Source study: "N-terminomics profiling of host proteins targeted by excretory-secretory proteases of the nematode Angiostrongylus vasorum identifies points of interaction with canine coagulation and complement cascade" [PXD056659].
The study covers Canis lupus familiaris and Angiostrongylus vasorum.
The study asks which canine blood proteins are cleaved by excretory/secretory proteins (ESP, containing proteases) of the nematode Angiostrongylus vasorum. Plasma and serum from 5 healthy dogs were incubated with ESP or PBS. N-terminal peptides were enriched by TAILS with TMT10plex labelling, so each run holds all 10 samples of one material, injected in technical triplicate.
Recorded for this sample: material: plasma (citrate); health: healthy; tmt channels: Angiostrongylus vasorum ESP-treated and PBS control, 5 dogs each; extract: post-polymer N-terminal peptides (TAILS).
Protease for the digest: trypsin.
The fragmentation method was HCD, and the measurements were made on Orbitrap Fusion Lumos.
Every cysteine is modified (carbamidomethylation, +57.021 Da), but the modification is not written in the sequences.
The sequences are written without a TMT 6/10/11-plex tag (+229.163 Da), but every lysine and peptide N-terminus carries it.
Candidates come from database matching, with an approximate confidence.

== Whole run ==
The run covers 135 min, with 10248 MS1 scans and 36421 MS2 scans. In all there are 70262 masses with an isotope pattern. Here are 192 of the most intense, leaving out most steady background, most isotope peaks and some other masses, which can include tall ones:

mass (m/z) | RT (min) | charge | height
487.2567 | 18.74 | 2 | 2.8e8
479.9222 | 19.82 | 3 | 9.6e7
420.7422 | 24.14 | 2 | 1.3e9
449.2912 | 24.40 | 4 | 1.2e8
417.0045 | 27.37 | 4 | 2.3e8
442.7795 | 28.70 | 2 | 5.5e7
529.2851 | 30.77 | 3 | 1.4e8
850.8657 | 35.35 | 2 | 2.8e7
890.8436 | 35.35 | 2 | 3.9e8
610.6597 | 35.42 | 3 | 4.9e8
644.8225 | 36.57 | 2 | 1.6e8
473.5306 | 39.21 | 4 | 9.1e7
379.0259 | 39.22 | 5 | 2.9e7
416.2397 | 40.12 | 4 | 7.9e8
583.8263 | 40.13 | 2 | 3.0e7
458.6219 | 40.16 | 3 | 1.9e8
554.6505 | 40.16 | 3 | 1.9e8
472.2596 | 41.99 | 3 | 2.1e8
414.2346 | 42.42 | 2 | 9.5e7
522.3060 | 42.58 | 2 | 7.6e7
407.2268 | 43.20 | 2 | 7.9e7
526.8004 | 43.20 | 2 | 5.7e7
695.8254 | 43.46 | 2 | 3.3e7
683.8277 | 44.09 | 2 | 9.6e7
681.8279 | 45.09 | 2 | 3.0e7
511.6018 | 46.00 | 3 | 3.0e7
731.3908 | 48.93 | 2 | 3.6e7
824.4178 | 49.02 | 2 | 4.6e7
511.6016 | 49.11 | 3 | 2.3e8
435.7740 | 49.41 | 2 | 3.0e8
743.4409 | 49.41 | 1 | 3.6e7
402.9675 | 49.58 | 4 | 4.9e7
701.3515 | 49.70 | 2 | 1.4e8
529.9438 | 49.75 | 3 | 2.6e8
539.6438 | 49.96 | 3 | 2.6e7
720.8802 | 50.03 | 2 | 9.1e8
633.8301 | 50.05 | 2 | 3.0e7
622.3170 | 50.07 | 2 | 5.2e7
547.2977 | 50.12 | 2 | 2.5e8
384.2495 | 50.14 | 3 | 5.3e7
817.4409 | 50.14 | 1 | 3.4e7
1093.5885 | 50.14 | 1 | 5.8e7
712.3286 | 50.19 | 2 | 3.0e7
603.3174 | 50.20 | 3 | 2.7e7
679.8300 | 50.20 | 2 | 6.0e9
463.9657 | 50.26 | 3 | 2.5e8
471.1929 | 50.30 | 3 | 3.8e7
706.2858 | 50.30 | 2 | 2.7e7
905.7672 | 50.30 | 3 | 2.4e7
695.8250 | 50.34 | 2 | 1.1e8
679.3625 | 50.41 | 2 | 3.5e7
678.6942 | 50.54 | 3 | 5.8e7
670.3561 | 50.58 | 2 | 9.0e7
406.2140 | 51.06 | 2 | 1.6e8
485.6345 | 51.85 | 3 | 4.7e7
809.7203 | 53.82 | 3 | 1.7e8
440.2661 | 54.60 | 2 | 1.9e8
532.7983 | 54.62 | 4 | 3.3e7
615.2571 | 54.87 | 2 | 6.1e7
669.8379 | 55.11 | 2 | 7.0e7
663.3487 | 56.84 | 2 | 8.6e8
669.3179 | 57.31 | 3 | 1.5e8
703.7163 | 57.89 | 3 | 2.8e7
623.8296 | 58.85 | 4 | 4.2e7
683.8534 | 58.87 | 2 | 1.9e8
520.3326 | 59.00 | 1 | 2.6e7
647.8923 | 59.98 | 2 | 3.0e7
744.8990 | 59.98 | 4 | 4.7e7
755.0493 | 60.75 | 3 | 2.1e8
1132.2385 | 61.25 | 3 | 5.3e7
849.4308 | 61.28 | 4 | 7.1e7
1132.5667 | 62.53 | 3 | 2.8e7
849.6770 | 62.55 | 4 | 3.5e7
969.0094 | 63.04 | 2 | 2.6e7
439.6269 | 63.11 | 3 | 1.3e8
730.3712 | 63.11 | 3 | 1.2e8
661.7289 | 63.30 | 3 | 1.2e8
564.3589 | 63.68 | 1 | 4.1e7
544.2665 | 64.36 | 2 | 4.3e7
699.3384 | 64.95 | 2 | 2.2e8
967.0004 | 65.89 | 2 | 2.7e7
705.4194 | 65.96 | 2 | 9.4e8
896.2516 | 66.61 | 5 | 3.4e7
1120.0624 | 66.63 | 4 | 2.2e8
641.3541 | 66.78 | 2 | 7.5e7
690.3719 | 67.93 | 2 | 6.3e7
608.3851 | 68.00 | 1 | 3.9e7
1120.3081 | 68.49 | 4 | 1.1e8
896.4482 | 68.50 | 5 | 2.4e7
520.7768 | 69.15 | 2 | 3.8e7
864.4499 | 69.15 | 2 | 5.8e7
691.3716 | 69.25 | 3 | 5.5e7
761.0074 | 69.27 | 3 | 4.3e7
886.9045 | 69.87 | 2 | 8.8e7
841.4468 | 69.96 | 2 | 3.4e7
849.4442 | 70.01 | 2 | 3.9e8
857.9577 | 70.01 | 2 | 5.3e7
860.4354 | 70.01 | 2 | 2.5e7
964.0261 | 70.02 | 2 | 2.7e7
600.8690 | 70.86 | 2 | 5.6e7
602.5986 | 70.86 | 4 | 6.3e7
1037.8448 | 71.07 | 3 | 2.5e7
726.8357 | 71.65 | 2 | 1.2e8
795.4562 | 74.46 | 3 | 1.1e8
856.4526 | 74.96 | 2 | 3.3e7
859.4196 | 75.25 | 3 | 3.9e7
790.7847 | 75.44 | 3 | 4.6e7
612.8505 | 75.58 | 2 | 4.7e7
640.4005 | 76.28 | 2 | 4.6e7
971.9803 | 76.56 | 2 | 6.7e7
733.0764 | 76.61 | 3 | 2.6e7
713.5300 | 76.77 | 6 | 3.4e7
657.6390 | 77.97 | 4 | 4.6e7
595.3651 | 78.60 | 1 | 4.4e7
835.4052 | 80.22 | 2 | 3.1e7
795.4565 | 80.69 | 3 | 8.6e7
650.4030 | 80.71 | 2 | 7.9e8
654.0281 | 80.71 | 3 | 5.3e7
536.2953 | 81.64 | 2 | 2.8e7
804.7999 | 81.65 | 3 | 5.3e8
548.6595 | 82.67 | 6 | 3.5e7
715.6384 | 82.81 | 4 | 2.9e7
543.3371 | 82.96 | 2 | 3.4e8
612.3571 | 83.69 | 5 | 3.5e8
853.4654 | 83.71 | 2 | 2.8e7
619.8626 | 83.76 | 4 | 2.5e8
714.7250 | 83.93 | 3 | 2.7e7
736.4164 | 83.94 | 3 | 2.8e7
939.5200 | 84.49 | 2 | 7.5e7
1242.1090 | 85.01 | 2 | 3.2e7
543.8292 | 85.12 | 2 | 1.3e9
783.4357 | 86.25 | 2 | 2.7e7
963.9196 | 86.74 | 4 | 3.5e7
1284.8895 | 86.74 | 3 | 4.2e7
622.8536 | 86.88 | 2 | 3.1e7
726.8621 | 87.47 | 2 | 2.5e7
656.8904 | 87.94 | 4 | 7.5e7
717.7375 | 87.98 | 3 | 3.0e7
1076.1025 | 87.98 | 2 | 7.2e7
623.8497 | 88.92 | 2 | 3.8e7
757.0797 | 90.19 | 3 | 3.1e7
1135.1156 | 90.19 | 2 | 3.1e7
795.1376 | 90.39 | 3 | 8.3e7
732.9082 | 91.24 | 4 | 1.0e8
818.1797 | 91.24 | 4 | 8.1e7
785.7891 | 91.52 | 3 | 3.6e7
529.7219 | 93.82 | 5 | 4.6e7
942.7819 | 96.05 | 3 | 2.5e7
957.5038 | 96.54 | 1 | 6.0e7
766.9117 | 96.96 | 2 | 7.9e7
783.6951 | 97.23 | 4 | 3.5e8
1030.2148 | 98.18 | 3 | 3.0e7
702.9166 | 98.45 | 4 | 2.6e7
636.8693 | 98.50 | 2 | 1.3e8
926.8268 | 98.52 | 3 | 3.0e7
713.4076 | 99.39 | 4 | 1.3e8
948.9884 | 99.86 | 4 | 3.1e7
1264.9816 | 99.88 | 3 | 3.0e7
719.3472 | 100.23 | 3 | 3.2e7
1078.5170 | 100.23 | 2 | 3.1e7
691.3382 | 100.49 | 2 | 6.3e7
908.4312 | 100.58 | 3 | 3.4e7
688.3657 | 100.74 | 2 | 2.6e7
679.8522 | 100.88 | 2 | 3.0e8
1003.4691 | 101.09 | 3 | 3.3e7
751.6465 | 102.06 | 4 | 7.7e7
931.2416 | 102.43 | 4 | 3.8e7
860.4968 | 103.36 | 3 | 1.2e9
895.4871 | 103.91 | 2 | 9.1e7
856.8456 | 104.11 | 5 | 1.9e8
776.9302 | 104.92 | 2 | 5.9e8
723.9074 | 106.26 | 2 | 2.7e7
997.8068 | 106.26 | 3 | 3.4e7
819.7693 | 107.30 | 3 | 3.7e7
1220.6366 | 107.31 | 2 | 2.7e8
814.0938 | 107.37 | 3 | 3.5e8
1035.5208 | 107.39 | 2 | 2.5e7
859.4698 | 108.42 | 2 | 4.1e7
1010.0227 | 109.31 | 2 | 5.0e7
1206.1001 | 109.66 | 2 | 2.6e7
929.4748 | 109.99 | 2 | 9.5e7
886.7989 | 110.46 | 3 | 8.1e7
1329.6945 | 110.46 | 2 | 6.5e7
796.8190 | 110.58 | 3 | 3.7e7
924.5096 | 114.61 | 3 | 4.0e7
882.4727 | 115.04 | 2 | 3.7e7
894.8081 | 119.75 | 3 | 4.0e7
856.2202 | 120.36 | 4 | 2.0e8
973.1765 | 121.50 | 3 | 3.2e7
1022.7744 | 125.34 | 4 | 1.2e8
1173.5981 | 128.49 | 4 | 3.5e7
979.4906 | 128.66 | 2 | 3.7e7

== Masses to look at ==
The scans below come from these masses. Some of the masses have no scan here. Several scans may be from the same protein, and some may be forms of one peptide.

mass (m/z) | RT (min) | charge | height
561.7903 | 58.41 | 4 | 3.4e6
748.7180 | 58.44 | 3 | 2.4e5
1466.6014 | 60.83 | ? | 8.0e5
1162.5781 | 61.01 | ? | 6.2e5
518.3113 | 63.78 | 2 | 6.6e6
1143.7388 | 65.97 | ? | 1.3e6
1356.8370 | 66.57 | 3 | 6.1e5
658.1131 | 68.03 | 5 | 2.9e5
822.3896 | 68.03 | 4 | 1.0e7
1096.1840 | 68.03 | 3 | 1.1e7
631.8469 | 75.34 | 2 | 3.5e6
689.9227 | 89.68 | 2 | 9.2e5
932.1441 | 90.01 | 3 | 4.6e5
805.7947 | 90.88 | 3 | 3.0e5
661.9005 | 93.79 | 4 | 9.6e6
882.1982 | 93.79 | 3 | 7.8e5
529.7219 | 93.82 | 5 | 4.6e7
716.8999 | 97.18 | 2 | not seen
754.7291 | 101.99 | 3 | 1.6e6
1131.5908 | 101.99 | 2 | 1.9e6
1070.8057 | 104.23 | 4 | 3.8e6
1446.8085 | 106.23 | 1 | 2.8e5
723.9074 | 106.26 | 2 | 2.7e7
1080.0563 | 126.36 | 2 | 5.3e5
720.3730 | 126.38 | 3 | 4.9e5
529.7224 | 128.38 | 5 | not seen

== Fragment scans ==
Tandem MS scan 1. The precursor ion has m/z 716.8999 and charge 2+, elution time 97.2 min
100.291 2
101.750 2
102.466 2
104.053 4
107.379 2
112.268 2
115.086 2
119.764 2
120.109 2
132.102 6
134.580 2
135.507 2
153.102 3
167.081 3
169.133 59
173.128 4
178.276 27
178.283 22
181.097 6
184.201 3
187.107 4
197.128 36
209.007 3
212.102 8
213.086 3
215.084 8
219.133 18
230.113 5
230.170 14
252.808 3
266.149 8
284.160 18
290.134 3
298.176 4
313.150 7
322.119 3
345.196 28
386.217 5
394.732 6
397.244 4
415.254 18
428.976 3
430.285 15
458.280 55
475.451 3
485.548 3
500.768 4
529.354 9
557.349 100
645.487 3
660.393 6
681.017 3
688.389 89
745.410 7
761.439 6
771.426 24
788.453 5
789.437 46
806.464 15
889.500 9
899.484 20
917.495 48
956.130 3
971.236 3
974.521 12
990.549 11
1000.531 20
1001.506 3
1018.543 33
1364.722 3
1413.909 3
Call: DIVMTQTPLSV
Confidence: near certain
Labelled peaks:
y4	415.254
y7	745.410
b1	345.196
b2	458.280
b3	557.349
b4	688.389
b5	789.437
b6	917.495
b7	1018.543
y2-H2O	187.107
y4-H2O	397.244
b5-H2O	771.426
b6-H2O	899.484
b7-H2O	1000.531
a2	430.285
a3	529.354
a4	660.393
a5	761.439
a6	889.500
a7	990.549
int. TQ-H2O	212.102
int. TQ	230.113
int. PLS	298.176
immonium M	104.053
tag ion	230.170

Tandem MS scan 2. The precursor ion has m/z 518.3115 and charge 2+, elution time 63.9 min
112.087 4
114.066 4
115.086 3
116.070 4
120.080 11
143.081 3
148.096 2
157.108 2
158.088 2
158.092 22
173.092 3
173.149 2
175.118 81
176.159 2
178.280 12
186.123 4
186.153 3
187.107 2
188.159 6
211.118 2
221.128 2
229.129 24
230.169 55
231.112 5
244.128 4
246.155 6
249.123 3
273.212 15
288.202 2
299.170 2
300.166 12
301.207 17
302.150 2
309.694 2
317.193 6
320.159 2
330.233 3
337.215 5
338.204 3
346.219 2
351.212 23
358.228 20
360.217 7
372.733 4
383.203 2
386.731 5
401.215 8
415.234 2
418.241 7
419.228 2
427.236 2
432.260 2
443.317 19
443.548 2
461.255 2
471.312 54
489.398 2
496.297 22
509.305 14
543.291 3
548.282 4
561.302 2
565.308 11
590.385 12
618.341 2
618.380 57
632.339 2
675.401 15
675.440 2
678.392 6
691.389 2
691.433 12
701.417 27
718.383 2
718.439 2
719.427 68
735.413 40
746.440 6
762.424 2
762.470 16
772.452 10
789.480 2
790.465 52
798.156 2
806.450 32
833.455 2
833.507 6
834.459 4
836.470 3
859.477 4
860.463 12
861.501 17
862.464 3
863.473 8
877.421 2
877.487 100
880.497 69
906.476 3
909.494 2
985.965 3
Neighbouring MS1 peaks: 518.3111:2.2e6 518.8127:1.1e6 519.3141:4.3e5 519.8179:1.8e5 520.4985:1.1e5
Call: AGLFTAAR
Confidence: near certain
Labelled peaks:
y1	175.118
y2	246.155
y3	317.193
y4	418.241
y5	565.308
y6	678.392
y7	735.413
b1	301.207
b2	358.228
b3	471.312
b4	618.380
b5	719.427
b6	790.465
b7	861.501
y1-H2O	157.108
y1-NH3	158.092
y2-NH3	229.129
y3-NH3	300.166
y4-NH3	401.215
y5-NH3	548.282
y7-NH3	718.383
b5-H2O	701.417
b6-H2O	772.452
a1	273.212
a2	330.233
a3	443.317
a4	590.385
a5	691.433
a6	762.470
a7	833.507
precursor-H2O 2+	509.305
int. AA-CO	115.086
int. AA	143.081
int. TA	173.092
int. FT-CO	221.128
int. FT-H2O	231.112
int. TAA	244.128
int. FT	249.123
int. FTA-H2O	302.150
int. FTA	320.159
int. GLFT	419.228
immonium R-NH3	112.087
immonium F	120.080
tag ion	230.169

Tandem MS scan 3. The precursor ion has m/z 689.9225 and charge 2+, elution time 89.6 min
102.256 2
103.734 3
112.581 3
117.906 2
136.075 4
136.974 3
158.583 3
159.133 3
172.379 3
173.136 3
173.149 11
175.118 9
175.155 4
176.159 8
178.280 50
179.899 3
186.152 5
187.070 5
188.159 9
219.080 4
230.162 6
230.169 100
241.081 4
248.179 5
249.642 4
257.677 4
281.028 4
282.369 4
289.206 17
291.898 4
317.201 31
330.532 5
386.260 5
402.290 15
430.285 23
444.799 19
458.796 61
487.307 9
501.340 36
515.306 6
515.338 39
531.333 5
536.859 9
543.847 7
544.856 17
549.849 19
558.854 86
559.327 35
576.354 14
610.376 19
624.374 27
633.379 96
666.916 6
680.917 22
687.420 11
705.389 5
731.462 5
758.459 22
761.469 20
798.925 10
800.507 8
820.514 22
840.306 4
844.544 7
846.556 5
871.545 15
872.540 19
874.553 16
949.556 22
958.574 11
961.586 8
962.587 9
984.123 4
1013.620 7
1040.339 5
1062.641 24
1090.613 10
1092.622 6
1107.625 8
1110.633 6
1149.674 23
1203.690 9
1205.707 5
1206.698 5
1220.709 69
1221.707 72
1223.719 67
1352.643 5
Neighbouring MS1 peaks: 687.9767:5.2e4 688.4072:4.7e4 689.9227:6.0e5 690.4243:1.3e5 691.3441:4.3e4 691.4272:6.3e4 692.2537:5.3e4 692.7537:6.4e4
Call: SIEKISML
Confidence: near certain
Labelled peaks:
y5	820.514
y6	949.556
y7	1062.641
b1	317.201
b2	430.285
b3	559.327
b4 2+	458.796
b5 2+	515.338
b6 2+	558.854
b7 2+	624.374
b6-H2O 2+	549.849
a1	289.206
a2	402.290
a3	531.333
precursor-H2O 2+	680.917
int. EKIS	687.420
tag ion	230.169

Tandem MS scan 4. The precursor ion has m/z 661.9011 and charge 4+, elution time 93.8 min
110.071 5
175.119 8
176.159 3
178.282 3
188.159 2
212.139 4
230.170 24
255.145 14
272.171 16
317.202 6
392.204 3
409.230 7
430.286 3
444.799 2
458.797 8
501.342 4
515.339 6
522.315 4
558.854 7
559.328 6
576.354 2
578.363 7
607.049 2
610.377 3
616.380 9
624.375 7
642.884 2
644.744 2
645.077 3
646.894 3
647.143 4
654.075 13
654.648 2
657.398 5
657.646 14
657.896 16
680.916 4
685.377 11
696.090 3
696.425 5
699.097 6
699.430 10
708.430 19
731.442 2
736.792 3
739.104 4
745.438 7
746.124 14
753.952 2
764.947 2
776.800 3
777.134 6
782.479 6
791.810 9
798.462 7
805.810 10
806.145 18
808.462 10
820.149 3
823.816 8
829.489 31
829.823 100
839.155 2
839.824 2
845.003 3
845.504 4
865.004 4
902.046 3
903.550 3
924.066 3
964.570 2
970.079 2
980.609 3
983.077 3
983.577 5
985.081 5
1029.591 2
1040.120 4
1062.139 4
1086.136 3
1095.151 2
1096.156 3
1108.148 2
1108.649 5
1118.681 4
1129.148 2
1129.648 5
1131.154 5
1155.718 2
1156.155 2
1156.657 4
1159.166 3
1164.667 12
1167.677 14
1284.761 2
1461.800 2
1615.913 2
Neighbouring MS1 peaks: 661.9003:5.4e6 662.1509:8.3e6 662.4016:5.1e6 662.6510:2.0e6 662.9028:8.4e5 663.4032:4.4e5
Compared with scan 3, this peptide measures about 1265.74 Da heavier. The peaks in common include that scan's b1, b2, b3, b4 2+, b5 2+, b6 2+ and b7 2+.
Call: SIEKISMLEKIYIHPR
Confidence: near certain
Labelled peaks:
y1	175.119
y2	272.171
y3	409.230
y4	522.315
y5	685.377
y6	798.462
y7	1155.718
y7 2+	578.363
y8	1284.761
y8 2+	642.884
y9 2+	699.430
y10 2+	764.947
y11	1615.913
y11 2+	808.462
y12 2+	865.004
y13 3+	696.090
y14 2+	1108.148
y14 3+	739.104
y15 3+	776.800
b1	317.202
b2	430.286
b3	559.328
b4 2+	458.797
b5 2+	515.339
b6 2+	558.854
b7 2+	624.375
b8 2+	680.916
b9 2+	745.438
b10 2+	924.066
b10 3+	616.380
b11 2+	980.609
b11 3+	654.075
b12 2+	1062.139
b12 3+	708.430
b13 2+	1118.681
b13 3+	746.124
b14 3+	791.810
y2-NH3	255.145
y3-NH3	392.204
precursor-H2O 4+	657.398
precursor-NH3 4+	657.646
immonium H	110.071
tag ion	230.170
precursor-NH3 4+ isotope	657.896
y13 3+ isotope	696.425
y15 3+ isotope	777.134

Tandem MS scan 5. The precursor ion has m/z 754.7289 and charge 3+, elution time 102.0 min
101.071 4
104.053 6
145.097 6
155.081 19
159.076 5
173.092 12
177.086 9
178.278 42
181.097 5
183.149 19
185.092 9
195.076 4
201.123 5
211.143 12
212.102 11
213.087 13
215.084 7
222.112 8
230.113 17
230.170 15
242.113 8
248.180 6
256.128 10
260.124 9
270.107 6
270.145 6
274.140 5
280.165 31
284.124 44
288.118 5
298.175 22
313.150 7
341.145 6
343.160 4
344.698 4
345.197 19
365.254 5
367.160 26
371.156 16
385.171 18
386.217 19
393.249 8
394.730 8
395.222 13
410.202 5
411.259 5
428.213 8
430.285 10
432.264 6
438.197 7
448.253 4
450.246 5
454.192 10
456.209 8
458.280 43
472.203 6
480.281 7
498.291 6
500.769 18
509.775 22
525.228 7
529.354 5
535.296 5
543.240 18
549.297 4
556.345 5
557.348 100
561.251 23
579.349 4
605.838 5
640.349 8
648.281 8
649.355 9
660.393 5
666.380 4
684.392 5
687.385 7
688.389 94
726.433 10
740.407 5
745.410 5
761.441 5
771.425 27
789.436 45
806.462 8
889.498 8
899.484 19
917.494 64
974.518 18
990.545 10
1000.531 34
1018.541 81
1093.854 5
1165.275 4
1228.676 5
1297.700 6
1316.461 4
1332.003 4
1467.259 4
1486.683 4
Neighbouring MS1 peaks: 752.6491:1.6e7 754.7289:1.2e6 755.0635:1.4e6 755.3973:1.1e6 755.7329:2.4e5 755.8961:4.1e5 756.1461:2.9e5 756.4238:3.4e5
Call: DIVMTQTPLSLSVSPGETAS
Confidence: near certain
Labelled peaks:
y2	177.086
y6	561.251
y7	648.281
b1	345.197
b2	458.280
b3	557.348
b4	688.389
b5	789.436
b6	917.494
b7	1018.541
b9	1228.676
y2-H2O	159.076
y3-H2O	260.124
y6-H2O	543.240
b5-H2O	771.425
b6-H2O	899.484
b7-H2O	1000.531
b10-H2O	1297.700
a2	430.285
a3	529.354
a4	660.393
a5	761.441
a6	889.498
a7	990.545
int. TA-CO	145.097
int. PG	155.081
int. TA	173.092
int. PL-CO	183.149
int. SP	185.092
int. LS	201.123
int. PL	211.143
int. TQ-H2O	212.102
int. TQ	230.113
int. SPG	242.113
int. SVS-H2O	256.128
int. GET-H2O	270.107
int. SVS	274.140
int. PLS-H2O	280.165
int. PGE	284.124
int. GET	288.118
int. PLS	298.175
int. SPGE	371.156
int. PGET	385.171
int. PLSL	411.259
int. TQTP	428.213
int. PGETA	456.209
int. PLSLS	498.291
immonium Q	101.071
immonium M	104.053
tag ion	230.170

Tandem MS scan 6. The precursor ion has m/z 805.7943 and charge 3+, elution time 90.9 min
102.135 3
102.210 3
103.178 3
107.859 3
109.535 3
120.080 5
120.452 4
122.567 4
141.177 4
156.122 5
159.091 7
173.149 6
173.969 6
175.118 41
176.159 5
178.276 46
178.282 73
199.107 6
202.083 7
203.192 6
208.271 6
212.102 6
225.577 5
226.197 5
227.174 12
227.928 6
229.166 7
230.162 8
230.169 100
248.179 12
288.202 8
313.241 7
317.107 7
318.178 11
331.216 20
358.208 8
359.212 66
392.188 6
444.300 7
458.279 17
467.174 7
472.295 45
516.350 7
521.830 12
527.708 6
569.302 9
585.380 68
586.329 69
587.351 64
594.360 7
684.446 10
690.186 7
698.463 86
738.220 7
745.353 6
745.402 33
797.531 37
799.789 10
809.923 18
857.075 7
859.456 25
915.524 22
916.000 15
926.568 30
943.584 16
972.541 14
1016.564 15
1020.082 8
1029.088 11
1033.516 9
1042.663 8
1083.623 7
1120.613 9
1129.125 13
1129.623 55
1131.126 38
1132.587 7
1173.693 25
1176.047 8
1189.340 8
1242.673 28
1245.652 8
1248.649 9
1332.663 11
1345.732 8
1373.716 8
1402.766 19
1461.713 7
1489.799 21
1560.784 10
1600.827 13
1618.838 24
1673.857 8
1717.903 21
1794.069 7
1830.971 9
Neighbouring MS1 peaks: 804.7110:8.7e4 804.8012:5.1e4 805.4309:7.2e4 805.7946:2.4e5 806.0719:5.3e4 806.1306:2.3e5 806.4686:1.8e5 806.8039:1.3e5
Call: unassigned

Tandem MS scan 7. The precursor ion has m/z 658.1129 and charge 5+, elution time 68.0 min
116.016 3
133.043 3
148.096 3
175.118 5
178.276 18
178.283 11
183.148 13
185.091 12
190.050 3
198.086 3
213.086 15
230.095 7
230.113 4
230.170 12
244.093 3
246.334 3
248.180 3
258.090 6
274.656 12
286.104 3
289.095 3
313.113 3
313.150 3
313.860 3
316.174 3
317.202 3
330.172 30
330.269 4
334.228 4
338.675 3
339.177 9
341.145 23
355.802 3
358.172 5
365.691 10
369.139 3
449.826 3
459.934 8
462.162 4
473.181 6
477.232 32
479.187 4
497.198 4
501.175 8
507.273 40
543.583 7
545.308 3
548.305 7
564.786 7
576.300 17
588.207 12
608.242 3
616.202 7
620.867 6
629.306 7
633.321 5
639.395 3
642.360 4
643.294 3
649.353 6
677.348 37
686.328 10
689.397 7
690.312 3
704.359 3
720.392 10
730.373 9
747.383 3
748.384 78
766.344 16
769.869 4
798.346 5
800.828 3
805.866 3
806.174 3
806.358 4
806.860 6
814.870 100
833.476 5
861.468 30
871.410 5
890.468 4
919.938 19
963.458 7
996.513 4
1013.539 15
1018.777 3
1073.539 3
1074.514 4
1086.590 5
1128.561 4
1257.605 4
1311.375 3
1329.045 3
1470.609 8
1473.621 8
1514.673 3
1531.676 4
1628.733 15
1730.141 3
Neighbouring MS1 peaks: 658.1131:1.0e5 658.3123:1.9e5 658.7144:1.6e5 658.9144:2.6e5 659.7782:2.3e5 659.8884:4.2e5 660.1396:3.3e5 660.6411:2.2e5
Call: SCVTAIPDQCSPLPCNEDGYKTCR
Confidence: near certain
Labelled peaks:
y1	175.118
y6	1013.539
y6 2+	507.273
y7	1128.561
y7 2+	564.786
y8	1257.605
y8 2+	629.306
y9 2+	686.328
y10	1531.676
y10 2+	766.344
y11	1628.733
y11 2+	814.870
y11 3+	543.583
y12 2+	871.410
y13 2+	919.938
y14 2+	963.458
b1	317.202
b2	477.232
b3	576.300
b4	677.348
b5	748.384
b6	861.468
b8	1073.539
y6-NH3	996.513
y11-H2O 2+	805.866
y11-NH3 2+	806.358
b5-H2O	730.373
a3	548.305
a4	649.353
a5	720.392
a6	833.476
int. SP	185.091
int. PD	213.086
int. PC-CO	230.095
int. DQ	244.093
int. PC	258.090
int. QC	289.095
int. PDQ	341.145
int. QCSP	473.181
int. PDQC	501.175
int. PDQCS	588.207
int. PCNED	616.202
immonium C(cam)	133.043
tag ion	230.170
y11-NH3 2+ isotope	806.860

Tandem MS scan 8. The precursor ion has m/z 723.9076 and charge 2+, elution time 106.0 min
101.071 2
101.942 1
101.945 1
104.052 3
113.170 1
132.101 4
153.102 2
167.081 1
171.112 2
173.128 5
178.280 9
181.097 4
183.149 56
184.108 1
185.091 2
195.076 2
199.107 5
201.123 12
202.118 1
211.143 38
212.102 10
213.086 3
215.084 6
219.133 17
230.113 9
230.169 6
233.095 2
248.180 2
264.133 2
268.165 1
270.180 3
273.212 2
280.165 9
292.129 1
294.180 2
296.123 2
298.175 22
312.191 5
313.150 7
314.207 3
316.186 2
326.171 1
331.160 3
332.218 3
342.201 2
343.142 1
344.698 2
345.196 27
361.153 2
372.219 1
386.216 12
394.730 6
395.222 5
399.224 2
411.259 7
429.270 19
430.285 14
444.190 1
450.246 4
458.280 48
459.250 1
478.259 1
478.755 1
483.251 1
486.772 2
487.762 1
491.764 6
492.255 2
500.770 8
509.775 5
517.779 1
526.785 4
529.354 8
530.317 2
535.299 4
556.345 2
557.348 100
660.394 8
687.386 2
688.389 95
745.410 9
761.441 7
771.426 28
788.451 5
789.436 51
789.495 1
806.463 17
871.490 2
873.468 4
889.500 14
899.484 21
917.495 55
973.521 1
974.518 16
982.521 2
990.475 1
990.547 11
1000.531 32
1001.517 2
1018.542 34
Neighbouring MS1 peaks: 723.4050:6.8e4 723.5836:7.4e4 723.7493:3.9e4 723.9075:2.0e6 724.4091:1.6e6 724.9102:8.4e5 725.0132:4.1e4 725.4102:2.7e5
Relative to scan 5, this peptide measures about 815.36 Da lighter. Shared peaks include scan 5's b1, b2, b3, b4, b5, b6 and b7.
Call: DIVMTQTPLSL
Confidence: near certain
Labelled peaks:
y1	132.101
y2	219.133
y3	332.218
y4	429.270
y5	530.317
b1	345.196
b2	458.280
b3	557.348
b4	688.389
b5	789.436
b6	917.495
b7	1018.542
y2-H2O	201.123
y3-H2O	314.207
y4-H2O	411.259
b5-H2O	771.426
b6-H2O	899.484
b7-H2O	1000.531
b7-NH3	1001.517
a2	430.285
a3	529.354
a4	660.394
a5	761.441
a6	889.500
a7	990.547
int. TP-CO	171.112
int. TP-H2O	181.097
int. PL-CO	183.149
int. TP	199.107
int. TQ-CO	202.118
int. PL	211.143
int. TQ-H2O	212.102
int. MT-H2O	215.084
int. TQ	230.113
int. MT	233.095
int. PLS-H2O	280.165
int. TPL-H2O	294.180
int. PLS	298.175
int. TPL	312.191
int. TQT-H2O	313.150
int. TQT	331.160
int. MTQ-H2O	343.142
int. MTQ	361.153
int. TPLS	399.224
immonium Q	101.071
immonium M	104.052
tag ion	230.169

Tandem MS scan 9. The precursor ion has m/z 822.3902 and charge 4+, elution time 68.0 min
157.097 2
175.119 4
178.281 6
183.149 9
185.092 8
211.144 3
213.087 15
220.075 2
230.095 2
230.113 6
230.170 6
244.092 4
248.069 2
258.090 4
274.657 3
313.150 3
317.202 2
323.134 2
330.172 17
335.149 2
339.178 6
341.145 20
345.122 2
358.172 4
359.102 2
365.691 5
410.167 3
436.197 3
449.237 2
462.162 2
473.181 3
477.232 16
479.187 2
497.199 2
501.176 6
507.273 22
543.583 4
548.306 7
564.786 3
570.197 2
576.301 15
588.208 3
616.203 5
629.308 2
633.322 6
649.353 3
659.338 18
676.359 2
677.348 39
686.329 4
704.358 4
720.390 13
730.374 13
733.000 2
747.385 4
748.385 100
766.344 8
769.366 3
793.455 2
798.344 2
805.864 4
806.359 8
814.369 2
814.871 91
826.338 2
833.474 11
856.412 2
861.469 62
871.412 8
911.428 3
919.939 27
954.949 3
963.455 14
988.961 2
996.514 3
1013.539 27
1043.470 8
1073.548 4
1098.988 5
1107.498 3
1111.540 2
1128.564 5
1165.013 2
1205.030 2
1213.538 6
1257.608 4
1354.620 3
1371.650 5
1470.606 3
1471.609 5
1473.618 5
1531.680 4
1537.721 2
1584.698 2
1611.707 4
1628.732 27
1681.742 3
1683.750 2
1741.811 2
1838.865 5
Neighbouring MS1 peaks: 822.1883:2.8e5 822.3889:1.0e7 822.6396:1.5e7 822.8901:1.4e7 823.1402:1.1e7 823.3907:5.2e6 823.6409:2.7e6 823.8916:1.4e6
The same neutral mass as scan 7, at another charge and at about the same time. The peaks in common include scan 7's y10, y10 2+, y11, y11 2+, y11 3+, y12 2+, y13 2+ and y14 2+.
Call: SCVTAIPDQCSPLPCNEDGYKTCR
Confidence: near certain
Labelled peaks:
y1	175.119
y2	335.149
y3	436.197
y4	793.455
y6	1013.539
y6 2+	507.273
y7	1128.564
y7 2+	564.786
y8	1257.608
y8 2+	629.308
y9	1371.650
y9 2+	686.329
y10	1531.680
y10 2+	766.344
y11	1628.732
y11 2+	814.871
y11 3+	543.583
y12	1741.811
y12 2+	871.412
y13	1838.865
y13 2+	919.939
y14 2+	963.455
y15 2+	1043.470
y16 2+	1107.498
y17 2+	1165.013
y18 2+	1213.538
b1	317.202
b2	477.232
b3	576.301
b4	677.348
b5	748.385
b6	861.469
b8	1073.548
y6-NH3	996.514
y7-NH3	1111.540
y9-NH3	1354.620
y11-NH3	1611.707
y11-H2O 2+	805.864
y11-NH3 2+	806.359
y13-NH3 2+	911.428
y14-NH3 2+	954.949
y16-NH3 2+	1098.988
y18-NH3 2+	1205.030
b4-H2O	659.338
b5-H2O	730.374
a2	449.237
a3	548.306
a4	649.353
a5	720.390
a6	833.474
int. SP-CO	157.097
int. IP-CO	183.149
int. SP	185.092
int. IP	211.144
int. PD	213.087
int. CS-CO	220.075
int. PC-CO	230.095
int. DQ	244.092
int. CS	248.069
int. PC	258.090
int. PDQ	341.145
int. CSP	345.122
int. QCSP	473.181
int. PDQC	501.176
int. PDQCS	588.208
int. PCNED	616.203
tag ion	230.170

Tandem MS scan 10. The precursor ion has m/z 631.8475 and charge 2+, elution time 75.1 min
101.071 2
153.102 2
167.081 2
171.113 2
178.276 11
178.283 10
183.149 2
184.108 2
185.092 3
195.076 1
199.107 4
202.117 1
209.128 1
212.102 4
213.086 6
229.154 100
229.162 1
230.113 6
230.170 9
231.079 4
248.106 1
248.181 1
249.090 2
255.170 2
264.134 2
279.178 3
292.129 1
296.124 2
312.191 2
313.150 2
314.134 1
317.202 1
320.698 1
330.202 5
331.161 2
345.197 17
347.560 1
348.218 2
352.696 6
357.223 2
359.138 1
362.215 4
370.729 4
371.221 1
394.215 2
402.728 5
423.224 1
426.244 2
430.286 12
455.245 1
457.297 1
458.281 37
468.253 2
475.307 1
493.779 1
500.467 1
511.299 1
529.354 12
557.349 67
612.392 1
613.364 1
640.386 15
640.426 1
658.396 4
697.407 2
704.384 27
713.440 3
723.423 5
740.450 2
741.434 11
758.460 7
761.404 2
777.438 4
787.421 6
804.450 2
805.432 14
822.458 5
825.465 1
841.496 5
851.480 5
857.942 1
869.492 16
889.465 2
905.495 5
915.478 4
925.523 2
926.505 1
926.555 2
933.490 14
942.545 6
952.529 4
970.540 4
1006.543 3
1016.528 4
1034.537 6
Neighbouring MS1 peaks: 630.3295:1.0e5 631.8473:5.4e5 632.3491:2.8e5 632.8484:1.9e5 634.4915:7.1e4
Against scan 1, this peptide measures about 170.10 Da lighter. The peaks in common include scan 1's b1, b2 and b3.
Call: DIVM(ox)TQTPL
Confidence: near certain
Labelled peaks:
y2	229.154
y3	330.202
b1	345.197
b2	458.281
b3	557.349
b4	704.384
b5	805.432
b6	933.490
b7	1034.537
y3-H2O	312.191
b4-CH4SO	640.386
b5-CH4SO	741.434
b5-H2O	787.421
b6-CH4SO	869.492
b6-H2O	915.478
b7-CH4SO	970.540
b7-H2O	1016.528
a1	317.202
a2	430.286
a3	529.354
a5	777.438
a6	905.495
a7	1006.543
int. TP-CO	171.113
int. TP	199.107
int. TQ-CO	202.117
int. TQ-H2O	212.102
int. TQ	230.113
int. M(ox)T-H2O	231.079
int. M(ox)T	249.090
int. TQT-H2O	313.150
int. TQT	331.161
immonium Q	101.071
tag ion	230.170

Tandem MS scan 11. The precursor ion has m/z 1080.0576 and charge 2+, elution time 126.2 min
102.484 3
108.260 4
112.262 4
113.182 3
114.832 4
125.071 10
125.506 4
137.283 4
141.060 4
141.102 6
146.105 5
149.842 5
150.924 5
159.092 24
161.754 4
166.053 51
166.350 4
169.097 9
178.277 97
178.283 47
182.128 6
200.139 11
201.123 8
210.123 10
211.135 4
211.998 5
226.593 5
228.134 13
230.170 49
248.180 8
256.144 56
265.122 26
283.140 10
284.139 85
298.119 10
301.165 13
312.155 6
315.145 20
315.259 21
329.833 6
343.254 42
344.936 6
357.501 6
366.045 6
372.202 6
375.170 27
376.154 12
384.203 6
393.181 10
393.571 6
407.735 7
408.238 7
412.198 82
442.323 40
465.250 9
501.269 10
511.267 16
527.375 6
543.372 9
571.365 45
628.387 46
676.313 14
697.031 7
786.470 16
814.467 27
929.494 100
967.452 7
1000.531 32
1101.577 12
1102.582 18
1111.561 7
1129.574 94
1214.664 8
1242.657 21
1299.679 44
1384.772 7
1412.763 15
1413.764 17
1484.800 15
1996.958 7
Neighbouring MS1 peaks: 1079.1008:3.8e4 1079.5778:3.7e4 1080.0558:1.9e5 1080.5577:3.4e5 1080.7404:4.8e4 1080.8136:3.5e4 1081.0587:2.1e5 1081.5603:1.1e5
Call: IVEGWDAEIGLAPWQVM(ox)
Confidence: near certain
Labelled peaks:
y1	166.053
y2	265.122
y3	393.181
y5	676.313
b1	343.254
b2	442.323
b3	571.365
b4	628.387
b5	814.467
b6	929.494
b7	1000.531
b8	1129.574
b9	1242.657
b10	1299.679
b11	1412.763
y2-CH4SO	201.123
y3-H2O	375.170
y3-NH3	376.154
b8-H2O	1111.561
a1	315.259
a3	543.372
a5	786.470
a8	1101.577
a9	1214.664
a11	1384.772
int. AP-CO	141.102
int. AP	169.097
int. QV-CO	200.139
int. QV	228.134
int. PW-CO	256.144
int. PW	284.139
int. WQ	315.145
int. PWQ	412.198
int. PWQV	511.267
immonium W	159.092
tag ion	230.170
b11 isotope	1413.764

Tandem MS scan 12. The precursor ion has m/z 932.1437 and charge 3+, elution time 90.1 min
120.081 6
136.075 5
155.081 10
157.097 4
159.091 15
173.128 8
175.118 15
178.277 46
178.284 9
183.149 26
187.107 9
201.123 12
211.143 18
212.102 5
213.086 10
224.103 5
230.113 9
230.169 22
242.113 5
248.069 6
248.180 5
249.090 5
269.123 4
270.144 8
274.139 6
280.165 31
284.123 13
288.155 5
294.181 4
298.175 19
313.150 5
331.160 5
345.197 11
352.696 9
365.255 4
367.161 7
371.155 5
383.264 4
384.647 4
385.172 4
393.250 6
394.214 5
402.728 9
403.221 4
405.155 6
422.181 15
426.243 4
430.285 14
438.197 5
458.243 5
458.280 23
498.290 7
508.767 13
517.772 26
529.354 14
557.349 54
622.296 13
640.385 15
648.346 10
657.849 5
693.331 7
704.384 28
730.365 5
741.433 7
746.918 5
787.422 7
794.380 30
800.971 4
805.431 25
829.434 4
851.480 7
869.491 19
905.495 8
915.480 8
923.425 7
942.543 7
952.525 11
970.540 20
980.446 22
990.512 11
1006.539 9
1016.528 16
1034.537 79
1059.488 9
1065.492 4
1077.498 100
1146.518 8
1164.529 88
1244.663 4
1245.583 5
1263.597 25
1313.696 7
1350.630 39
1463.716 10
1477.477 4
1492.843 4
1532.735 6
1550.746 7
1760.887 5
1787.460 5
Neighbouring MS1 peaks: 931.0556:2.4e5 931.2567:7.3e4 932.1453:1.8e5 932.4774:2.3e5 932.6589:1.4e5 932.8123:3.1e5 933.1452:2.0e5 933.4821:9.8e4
Relative to scan 10, this peptide measures about 1531.73 Da heavier. The peaks in common include that scan's b1, b2, b3, b4, b5 and b7. Moved by the same mass: that scan's y2 to 1760.887 (y17 here).
Call: DIVM(ox)TQTPLSLSVSPGETASISCR
Confidence: near certain
Labelled peaks:
y1	175.118
y3	422.181
y5	622.296
y6	693.331
y7	794.380
y8	923.425
y9	980.446
y10	1077.498
y11	1164.529
y12	1263.597
y13	1350.630
y14	1463.716
y15	1550.746
y17	1760.887
b1	345.197
b2	458.280
b3	557.349
b4	704.384
b5	805.431
b7	1034.537
b9	1244.663
y3-NH3	405.155
y10-H2O	1059.488
y11-H2O	1146.518
y12-H2O	1245.583
y15-H2O	1532.735
b4-CH4SO	640.385
b5-CH4SO	741.433
b5-H2O	787.422
b6-CH4SO	869.491
b6-H2O	915.480
b7-CH4SO	970.540
b7-H2O	1016.528
b10-H2O	1313.696
a2	430.285
a3	529.354
a7	1006.539
int. PG	155.081
int. LS-CO	173.128
int. PL-CO	183.149
int. SV	187.107
int. LS	201.123
int. PL	211.143
int. TQ-H2O	212.102
int. SPG-H2O	224.103
int. TQ	230.113
int. SPG	242.113
int. SC	248.069
int. M(ox)T	249.090
int. SLS-H2O	270.144
int. SVS	274.139
int. PLS-H2O	280.165
int. PGE	284.123
int. SLS	288.155
int. PLS	298.175
int. TQT-H2O	313.150
int. TQT	331.160
int. SPGE	371.155
int. PGET	385.172
int. PLSLS	498.290
tag ion	230.169

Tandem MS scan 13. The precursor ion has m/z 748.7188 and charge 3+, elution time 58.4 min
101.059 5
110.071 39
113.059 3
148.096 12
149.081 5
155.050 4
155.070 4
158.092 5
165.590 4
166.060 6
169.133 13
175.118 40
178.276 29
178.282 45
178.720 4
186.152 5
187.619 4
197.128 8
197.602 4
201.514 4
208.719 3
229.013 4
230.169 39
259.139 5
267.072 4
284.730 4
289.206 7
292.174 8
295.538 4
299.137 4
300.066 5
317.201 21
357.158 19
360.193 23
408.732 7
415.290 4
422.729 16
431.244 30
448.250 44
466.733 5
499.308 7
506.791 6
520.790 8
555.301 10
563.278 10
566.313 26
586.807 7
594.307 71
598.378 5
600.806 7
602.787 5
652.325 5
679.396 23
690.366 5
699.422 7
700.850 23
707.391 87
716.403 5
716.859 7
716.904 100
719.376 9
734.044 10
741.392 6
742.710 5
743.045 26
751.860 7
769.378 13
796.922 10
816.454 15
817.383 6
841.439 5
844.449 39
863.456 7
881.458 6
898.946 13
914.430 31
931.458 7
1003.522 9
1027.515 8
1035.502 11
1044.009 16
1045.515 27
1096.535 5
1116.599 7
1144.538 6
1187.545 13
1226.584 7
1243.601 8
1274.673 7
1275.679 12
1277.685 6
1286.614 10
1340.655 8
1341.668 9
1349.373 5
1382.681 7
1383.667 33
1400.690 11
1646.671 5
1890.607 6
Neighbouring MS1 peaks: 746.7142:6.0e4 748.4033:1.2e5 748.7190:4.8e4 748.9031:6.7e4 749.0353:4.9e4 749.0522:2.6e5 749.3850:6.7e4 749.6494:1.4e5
Call: SNYIHPVCLPDRDTATR
Confidence: near certain
Labelled peaks:
y1	175.118
y4	448.250
y5	563.278
y6	719.376
y6 2+	360.193
y8	931.458
y10 2+	602.787
y11 2+	652.325
y12	1400.690
y12 2+	700.850
y13 2+	769.378
b1	317.201
b2	431.244
b3	594.307
b4	707.391
b5	844.449
b5 2+	422.729
b7 2+	520.790
b8 2+	600.806
b12 2+	841.439
b13 2+	898.946
y1-NH3	158.092
y2-NH3	259.139
y3-NH3 2+	165.590
y7-NH3	817.383
y8-NH3	914.430
y9-NH3	1027.515
y10-NH3	1187.545
y11-NH3	1286.614
y12-H2O	1382.681
y12-NH3	1383.667
b4-NH3	690.366
a1	289.206
a3	566.313
a4	679.396
a5	816.454
precursor-H2O 3+	742.710
precursor-NH3 3+	743.045
int. PV-CO	169.133
int. PV	197.128
int. PVC	357.158
immonium H	110.071
tag ion	230.169

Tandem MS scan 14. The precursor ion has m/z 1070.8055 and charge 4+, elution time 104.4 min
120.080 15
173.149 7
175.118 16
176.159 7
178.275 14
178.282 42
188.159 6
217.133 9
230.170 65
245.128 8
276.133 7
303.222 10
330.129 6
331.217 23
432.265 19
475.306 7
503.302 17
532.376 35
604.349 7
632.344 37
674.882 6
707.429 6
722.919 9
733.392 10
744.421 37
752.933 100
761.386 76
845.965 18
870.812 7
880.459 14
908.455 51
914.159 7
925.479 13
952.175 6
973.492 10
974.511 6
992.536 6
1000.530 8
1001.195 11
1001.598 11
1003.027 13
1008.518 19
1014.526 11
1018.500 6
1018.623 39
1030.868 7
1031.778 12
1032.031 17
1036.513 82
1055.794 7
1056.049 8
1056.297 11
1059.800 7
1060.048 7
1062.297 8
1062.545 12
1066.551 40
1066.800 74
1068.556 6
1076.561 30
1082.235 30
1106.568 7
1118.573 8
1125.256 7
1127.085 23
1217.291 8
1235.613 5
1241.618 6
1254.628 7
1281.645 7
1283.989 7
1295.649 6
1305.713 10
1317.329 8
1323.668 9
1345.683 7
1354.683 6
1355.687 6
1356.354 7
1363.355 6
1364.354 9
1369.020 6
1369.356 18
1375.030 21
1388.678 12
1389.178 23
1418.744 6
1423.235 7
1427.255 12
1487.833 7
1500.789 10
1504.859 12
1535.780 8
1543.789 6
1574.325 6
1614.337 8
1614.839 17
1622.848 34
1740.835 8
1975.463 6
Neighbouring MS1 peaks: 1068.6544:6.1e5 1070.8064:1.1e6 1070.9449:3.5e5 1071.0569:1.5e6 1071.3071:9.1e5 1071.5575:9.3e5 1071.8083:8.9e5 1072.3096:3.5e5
Call: TTAEEFQPFFNEKTFGAGEADCGLRPLFEKR
Confidence: near certain
Labelled peaks:
y1	175.118
y2	532.376
y6	1018.623
y10	1504.859
y10 2+	752.933
y12 2+	845.965
y15 2+	974.511
y16 2+	1003.027
y17 2+	1076.561
y18 2+	1127.085
y19 2+	1305.713
y19 3+	870.812
y21 2+	1427.255
y22 2+	1500.789
y23 2+	1574.325
y24 2+	1622.848
y24 3+	1082.235
y30 3+	1317.329
b1	331.217
b2	432.265
b3	503.302
b4	632.344
b5	761.386
b6	908.455
b7	1036.513
b13 2+	1014.526
b19 2+	1295.649
b21 2+	1388.678
b30 3+	1369.356
y6-NH3	1001.598
y10-NH3	1487.833
y10-NH3 2+	744.421
y18-NH3 2+	1118.573
y21-NH3 2+	1418.744
y24-NH3 2+	1614.337
b7-H2O	1018.500
b14-H2O 2+	1056.049
a1	303.222
a3	475.306
a4	604.349
a5	733.392
a6	880.459
a7	1008.518
precursor-NH3 4+	1066.551
int. PF-CO	217.133
int. PF	245.128
int. FQ	276.133
int. AEE	330.129
int. PFFNEK	992.536
immonium F	120.080
tag ion	230.170
precursor-NH3 4+ isotope	1066.800
b21 2+ isotope	1389.178
y24-NH3 2+ isotope	1614.839

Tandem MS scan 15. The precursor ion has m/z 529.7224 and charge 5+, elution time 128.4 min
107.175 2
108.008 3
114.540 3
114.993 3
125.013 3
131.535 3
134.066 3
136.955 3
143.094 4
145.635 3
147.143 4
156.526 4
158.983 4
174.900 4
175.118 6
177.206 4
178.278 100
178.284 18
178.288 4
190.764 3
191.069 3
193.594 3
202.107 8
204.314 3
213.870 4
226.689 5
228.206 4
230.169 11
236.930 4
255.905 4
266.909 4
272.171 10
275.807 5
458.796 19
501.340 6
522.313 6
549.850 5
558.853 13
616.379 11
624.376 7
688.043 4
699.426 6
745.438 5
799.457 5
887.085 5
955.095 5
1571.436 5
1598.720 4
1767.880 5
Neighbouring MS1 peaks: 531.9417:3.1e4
Same neutral mass as scan 4, at another charge, but 35 min later. Shared peaks include scan 4's b6 2+, b7 2+, b9 2+, b10 3+, y1, y2, y4 and y9 2+.
Call: SIEKISMLEKIYIHPR
Confidence: near certain
Labelled peaks:
y1	175.118
y2	272.171
y4	522.313
y9 2+	699.426
b4 2+	458.796
b6 2+	558.853
b7 2+	624.376
b9 2+	745.438
b10 3+	616.379
y11-H2O 2+	799.457
b6-H2O 2+	549.850
tag ion	230.169

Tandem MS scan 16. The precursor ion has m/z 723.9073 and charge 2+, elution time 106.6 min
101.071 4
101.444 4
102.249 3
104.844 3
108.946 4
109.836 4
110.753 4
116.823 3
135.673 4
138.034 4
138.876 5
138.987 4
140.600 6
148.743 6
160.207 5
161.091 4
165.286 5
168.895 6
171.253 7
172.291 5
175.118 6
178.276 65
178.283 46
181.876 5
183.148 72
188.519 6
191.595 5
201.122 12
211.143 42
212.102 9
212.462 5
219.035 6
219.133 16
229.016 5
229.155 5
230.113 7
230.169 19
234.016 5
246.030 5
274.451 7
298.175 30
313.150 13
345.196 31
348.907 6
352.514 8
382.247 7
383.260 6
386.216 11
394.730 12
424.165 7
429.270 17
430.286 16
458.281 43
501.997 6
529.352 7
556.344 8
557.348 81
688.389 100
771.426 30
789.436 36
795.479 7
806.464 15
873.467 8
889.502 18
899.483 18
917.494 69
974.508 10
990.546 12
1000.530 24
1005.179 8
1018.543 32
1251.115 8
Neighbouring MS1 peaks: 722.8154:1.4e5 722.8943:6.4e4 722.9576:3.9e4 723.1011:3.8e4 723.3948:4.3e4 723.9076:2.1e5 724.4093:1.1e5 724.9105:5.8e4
Same precursor as scan 8. The peaks in common include scan 8's b2, b3, b4, b5, b6, b7, y2 and y4.
Call: DIVMTQTPLSL
Confidence: near certain
Labelled peaks:
y2	219.133
y4	429.270
b1	345.196
b2	458.281
b3	557.348
b4	688.389
b5	789.436
b6	917.494
b7	1018.543
y2-H2O	201.122
b5-H2O	771.426
b6-H2O	899.483
b7-H2O	1000.530
a2	430.286
a3	529.352
a6	889.502
a7	990.546
int. PL-CO	183.148
int. PL	211.143
int. TQ-H2O	212.102
int. TQ	230.113
int. PLS	298.175
immonium Q	101.071
tag ion	230.169

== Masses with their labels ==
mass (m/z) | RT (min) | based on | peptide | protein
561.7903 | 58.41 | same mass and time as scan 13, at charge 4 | SNYIHPVCLPDRDTATR | Prothrombin (A0A8C0PX10)
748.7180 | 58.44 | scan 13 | SNYIHPVCLPDRDTATR | Prothrombin (A0A8C0PX10)
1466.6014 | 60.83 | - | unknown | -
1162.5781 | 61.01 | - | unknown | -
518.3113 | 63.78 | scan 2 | AGLFTAAR | PROS1
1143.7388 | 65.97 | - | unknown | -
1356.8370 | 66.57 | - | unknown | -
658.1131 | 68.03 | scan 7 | SCVTAIPDQCSPLPCNEDGYKTCR | PROS1
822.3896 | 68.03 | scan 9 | SCVTAIPDQCSPLPCNEDGYKTCR | PROS1
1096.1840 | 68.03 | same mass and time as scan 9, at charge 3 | SCVTAIPDQCSPLPCNEDGYKTCR | PROS1
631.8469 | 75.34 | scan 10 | DIVM(ox)TQTPL | Ig-like domain-containing protein (A0A8C0MJV0)
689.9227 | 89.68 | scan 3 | SIEKISML | Prothrombin (A0A8C0PX10)
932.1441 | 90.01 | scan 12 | DIVM(ox)TQTPLSLSVSPGETASISCR | Ig-like domain-containing protein (A0A8C0MJV0)
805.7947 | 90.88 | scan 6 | unknown | -
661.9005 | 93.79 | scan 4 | SIEKISMLEKIYIHPR | Prothrombin (A0A8C0PX10)
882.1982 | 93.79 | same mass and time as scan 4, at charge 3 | SIEKISMLEKIYIHPR | Prothrombin (A0A8C0PX10)
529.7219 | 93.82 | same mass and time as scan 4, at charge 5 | SIEKISMLEKIYIHPR | Prothrombin (A0A8C0PX10)
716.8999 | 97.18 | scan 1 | DIVMTQTPLSV | a variant or close relative of Ig-like domain-containing protein (A0A8C0MJV0)
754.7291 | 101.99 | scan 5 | DIVMTQTPLSLSVSPGETAS | Ig-like domain-containing protein (A0A8C0MJV0)
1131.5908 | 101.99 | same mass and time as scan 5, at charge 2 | DIVMTQTPLSLSVSPGETAS | Ig-like domain-containing protein (A0A8C0MJV0)
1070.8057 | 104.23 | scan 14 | TTAEEFQPFFNEKTFGAGEADCGLRPLFEKR | Prothrombin (A0A8C0PX10)
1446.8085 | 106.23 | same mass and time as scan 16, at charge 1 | DIVMTQTPLSL | Ig-like domain-containing protein (A0A8C0MJV0)
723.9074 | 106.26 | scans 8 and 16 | DIVMTQTPLSL | Ig-like domain-containing protein (A0A8C0MJV0)
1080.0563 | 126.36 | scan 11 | IVEGWDAEIGLAPWQVM(ox) | Prothrombin (A0A8C0PX10)
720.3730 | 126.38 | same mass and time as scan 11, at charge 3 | IVEGWDAEIGLAPWQVM(ox) | Prothrombin (A0A8C0PX10)
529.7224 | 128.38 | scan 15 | SIEKISMLEKIYIHPR | Prothrombin (A0A8C0PX10)

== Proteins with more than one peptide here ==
- Scans 1, 5, 8, 10, 12 and 16: 5 peptides of Ig-like domain-containing protein (A0A8C0MJV0, Canis lupus) or of its close relatives.
- Scans 2, 7 and 9: 2 peptides of Vitamin K-dependent protein S (PROS1, A0A8C0NRH8, Canis lupus). These scans cover residues 94-101 and 112-135 of its 788 residues.
- Scans 3, 4, 11, 13, 14 and 15: 5 peptides of Prothrombin (F2, A0A8C0PX10, Canis lupus). These scans cover residues 314-344, 363-379, 436-451 and 474-490 of its 621 residues.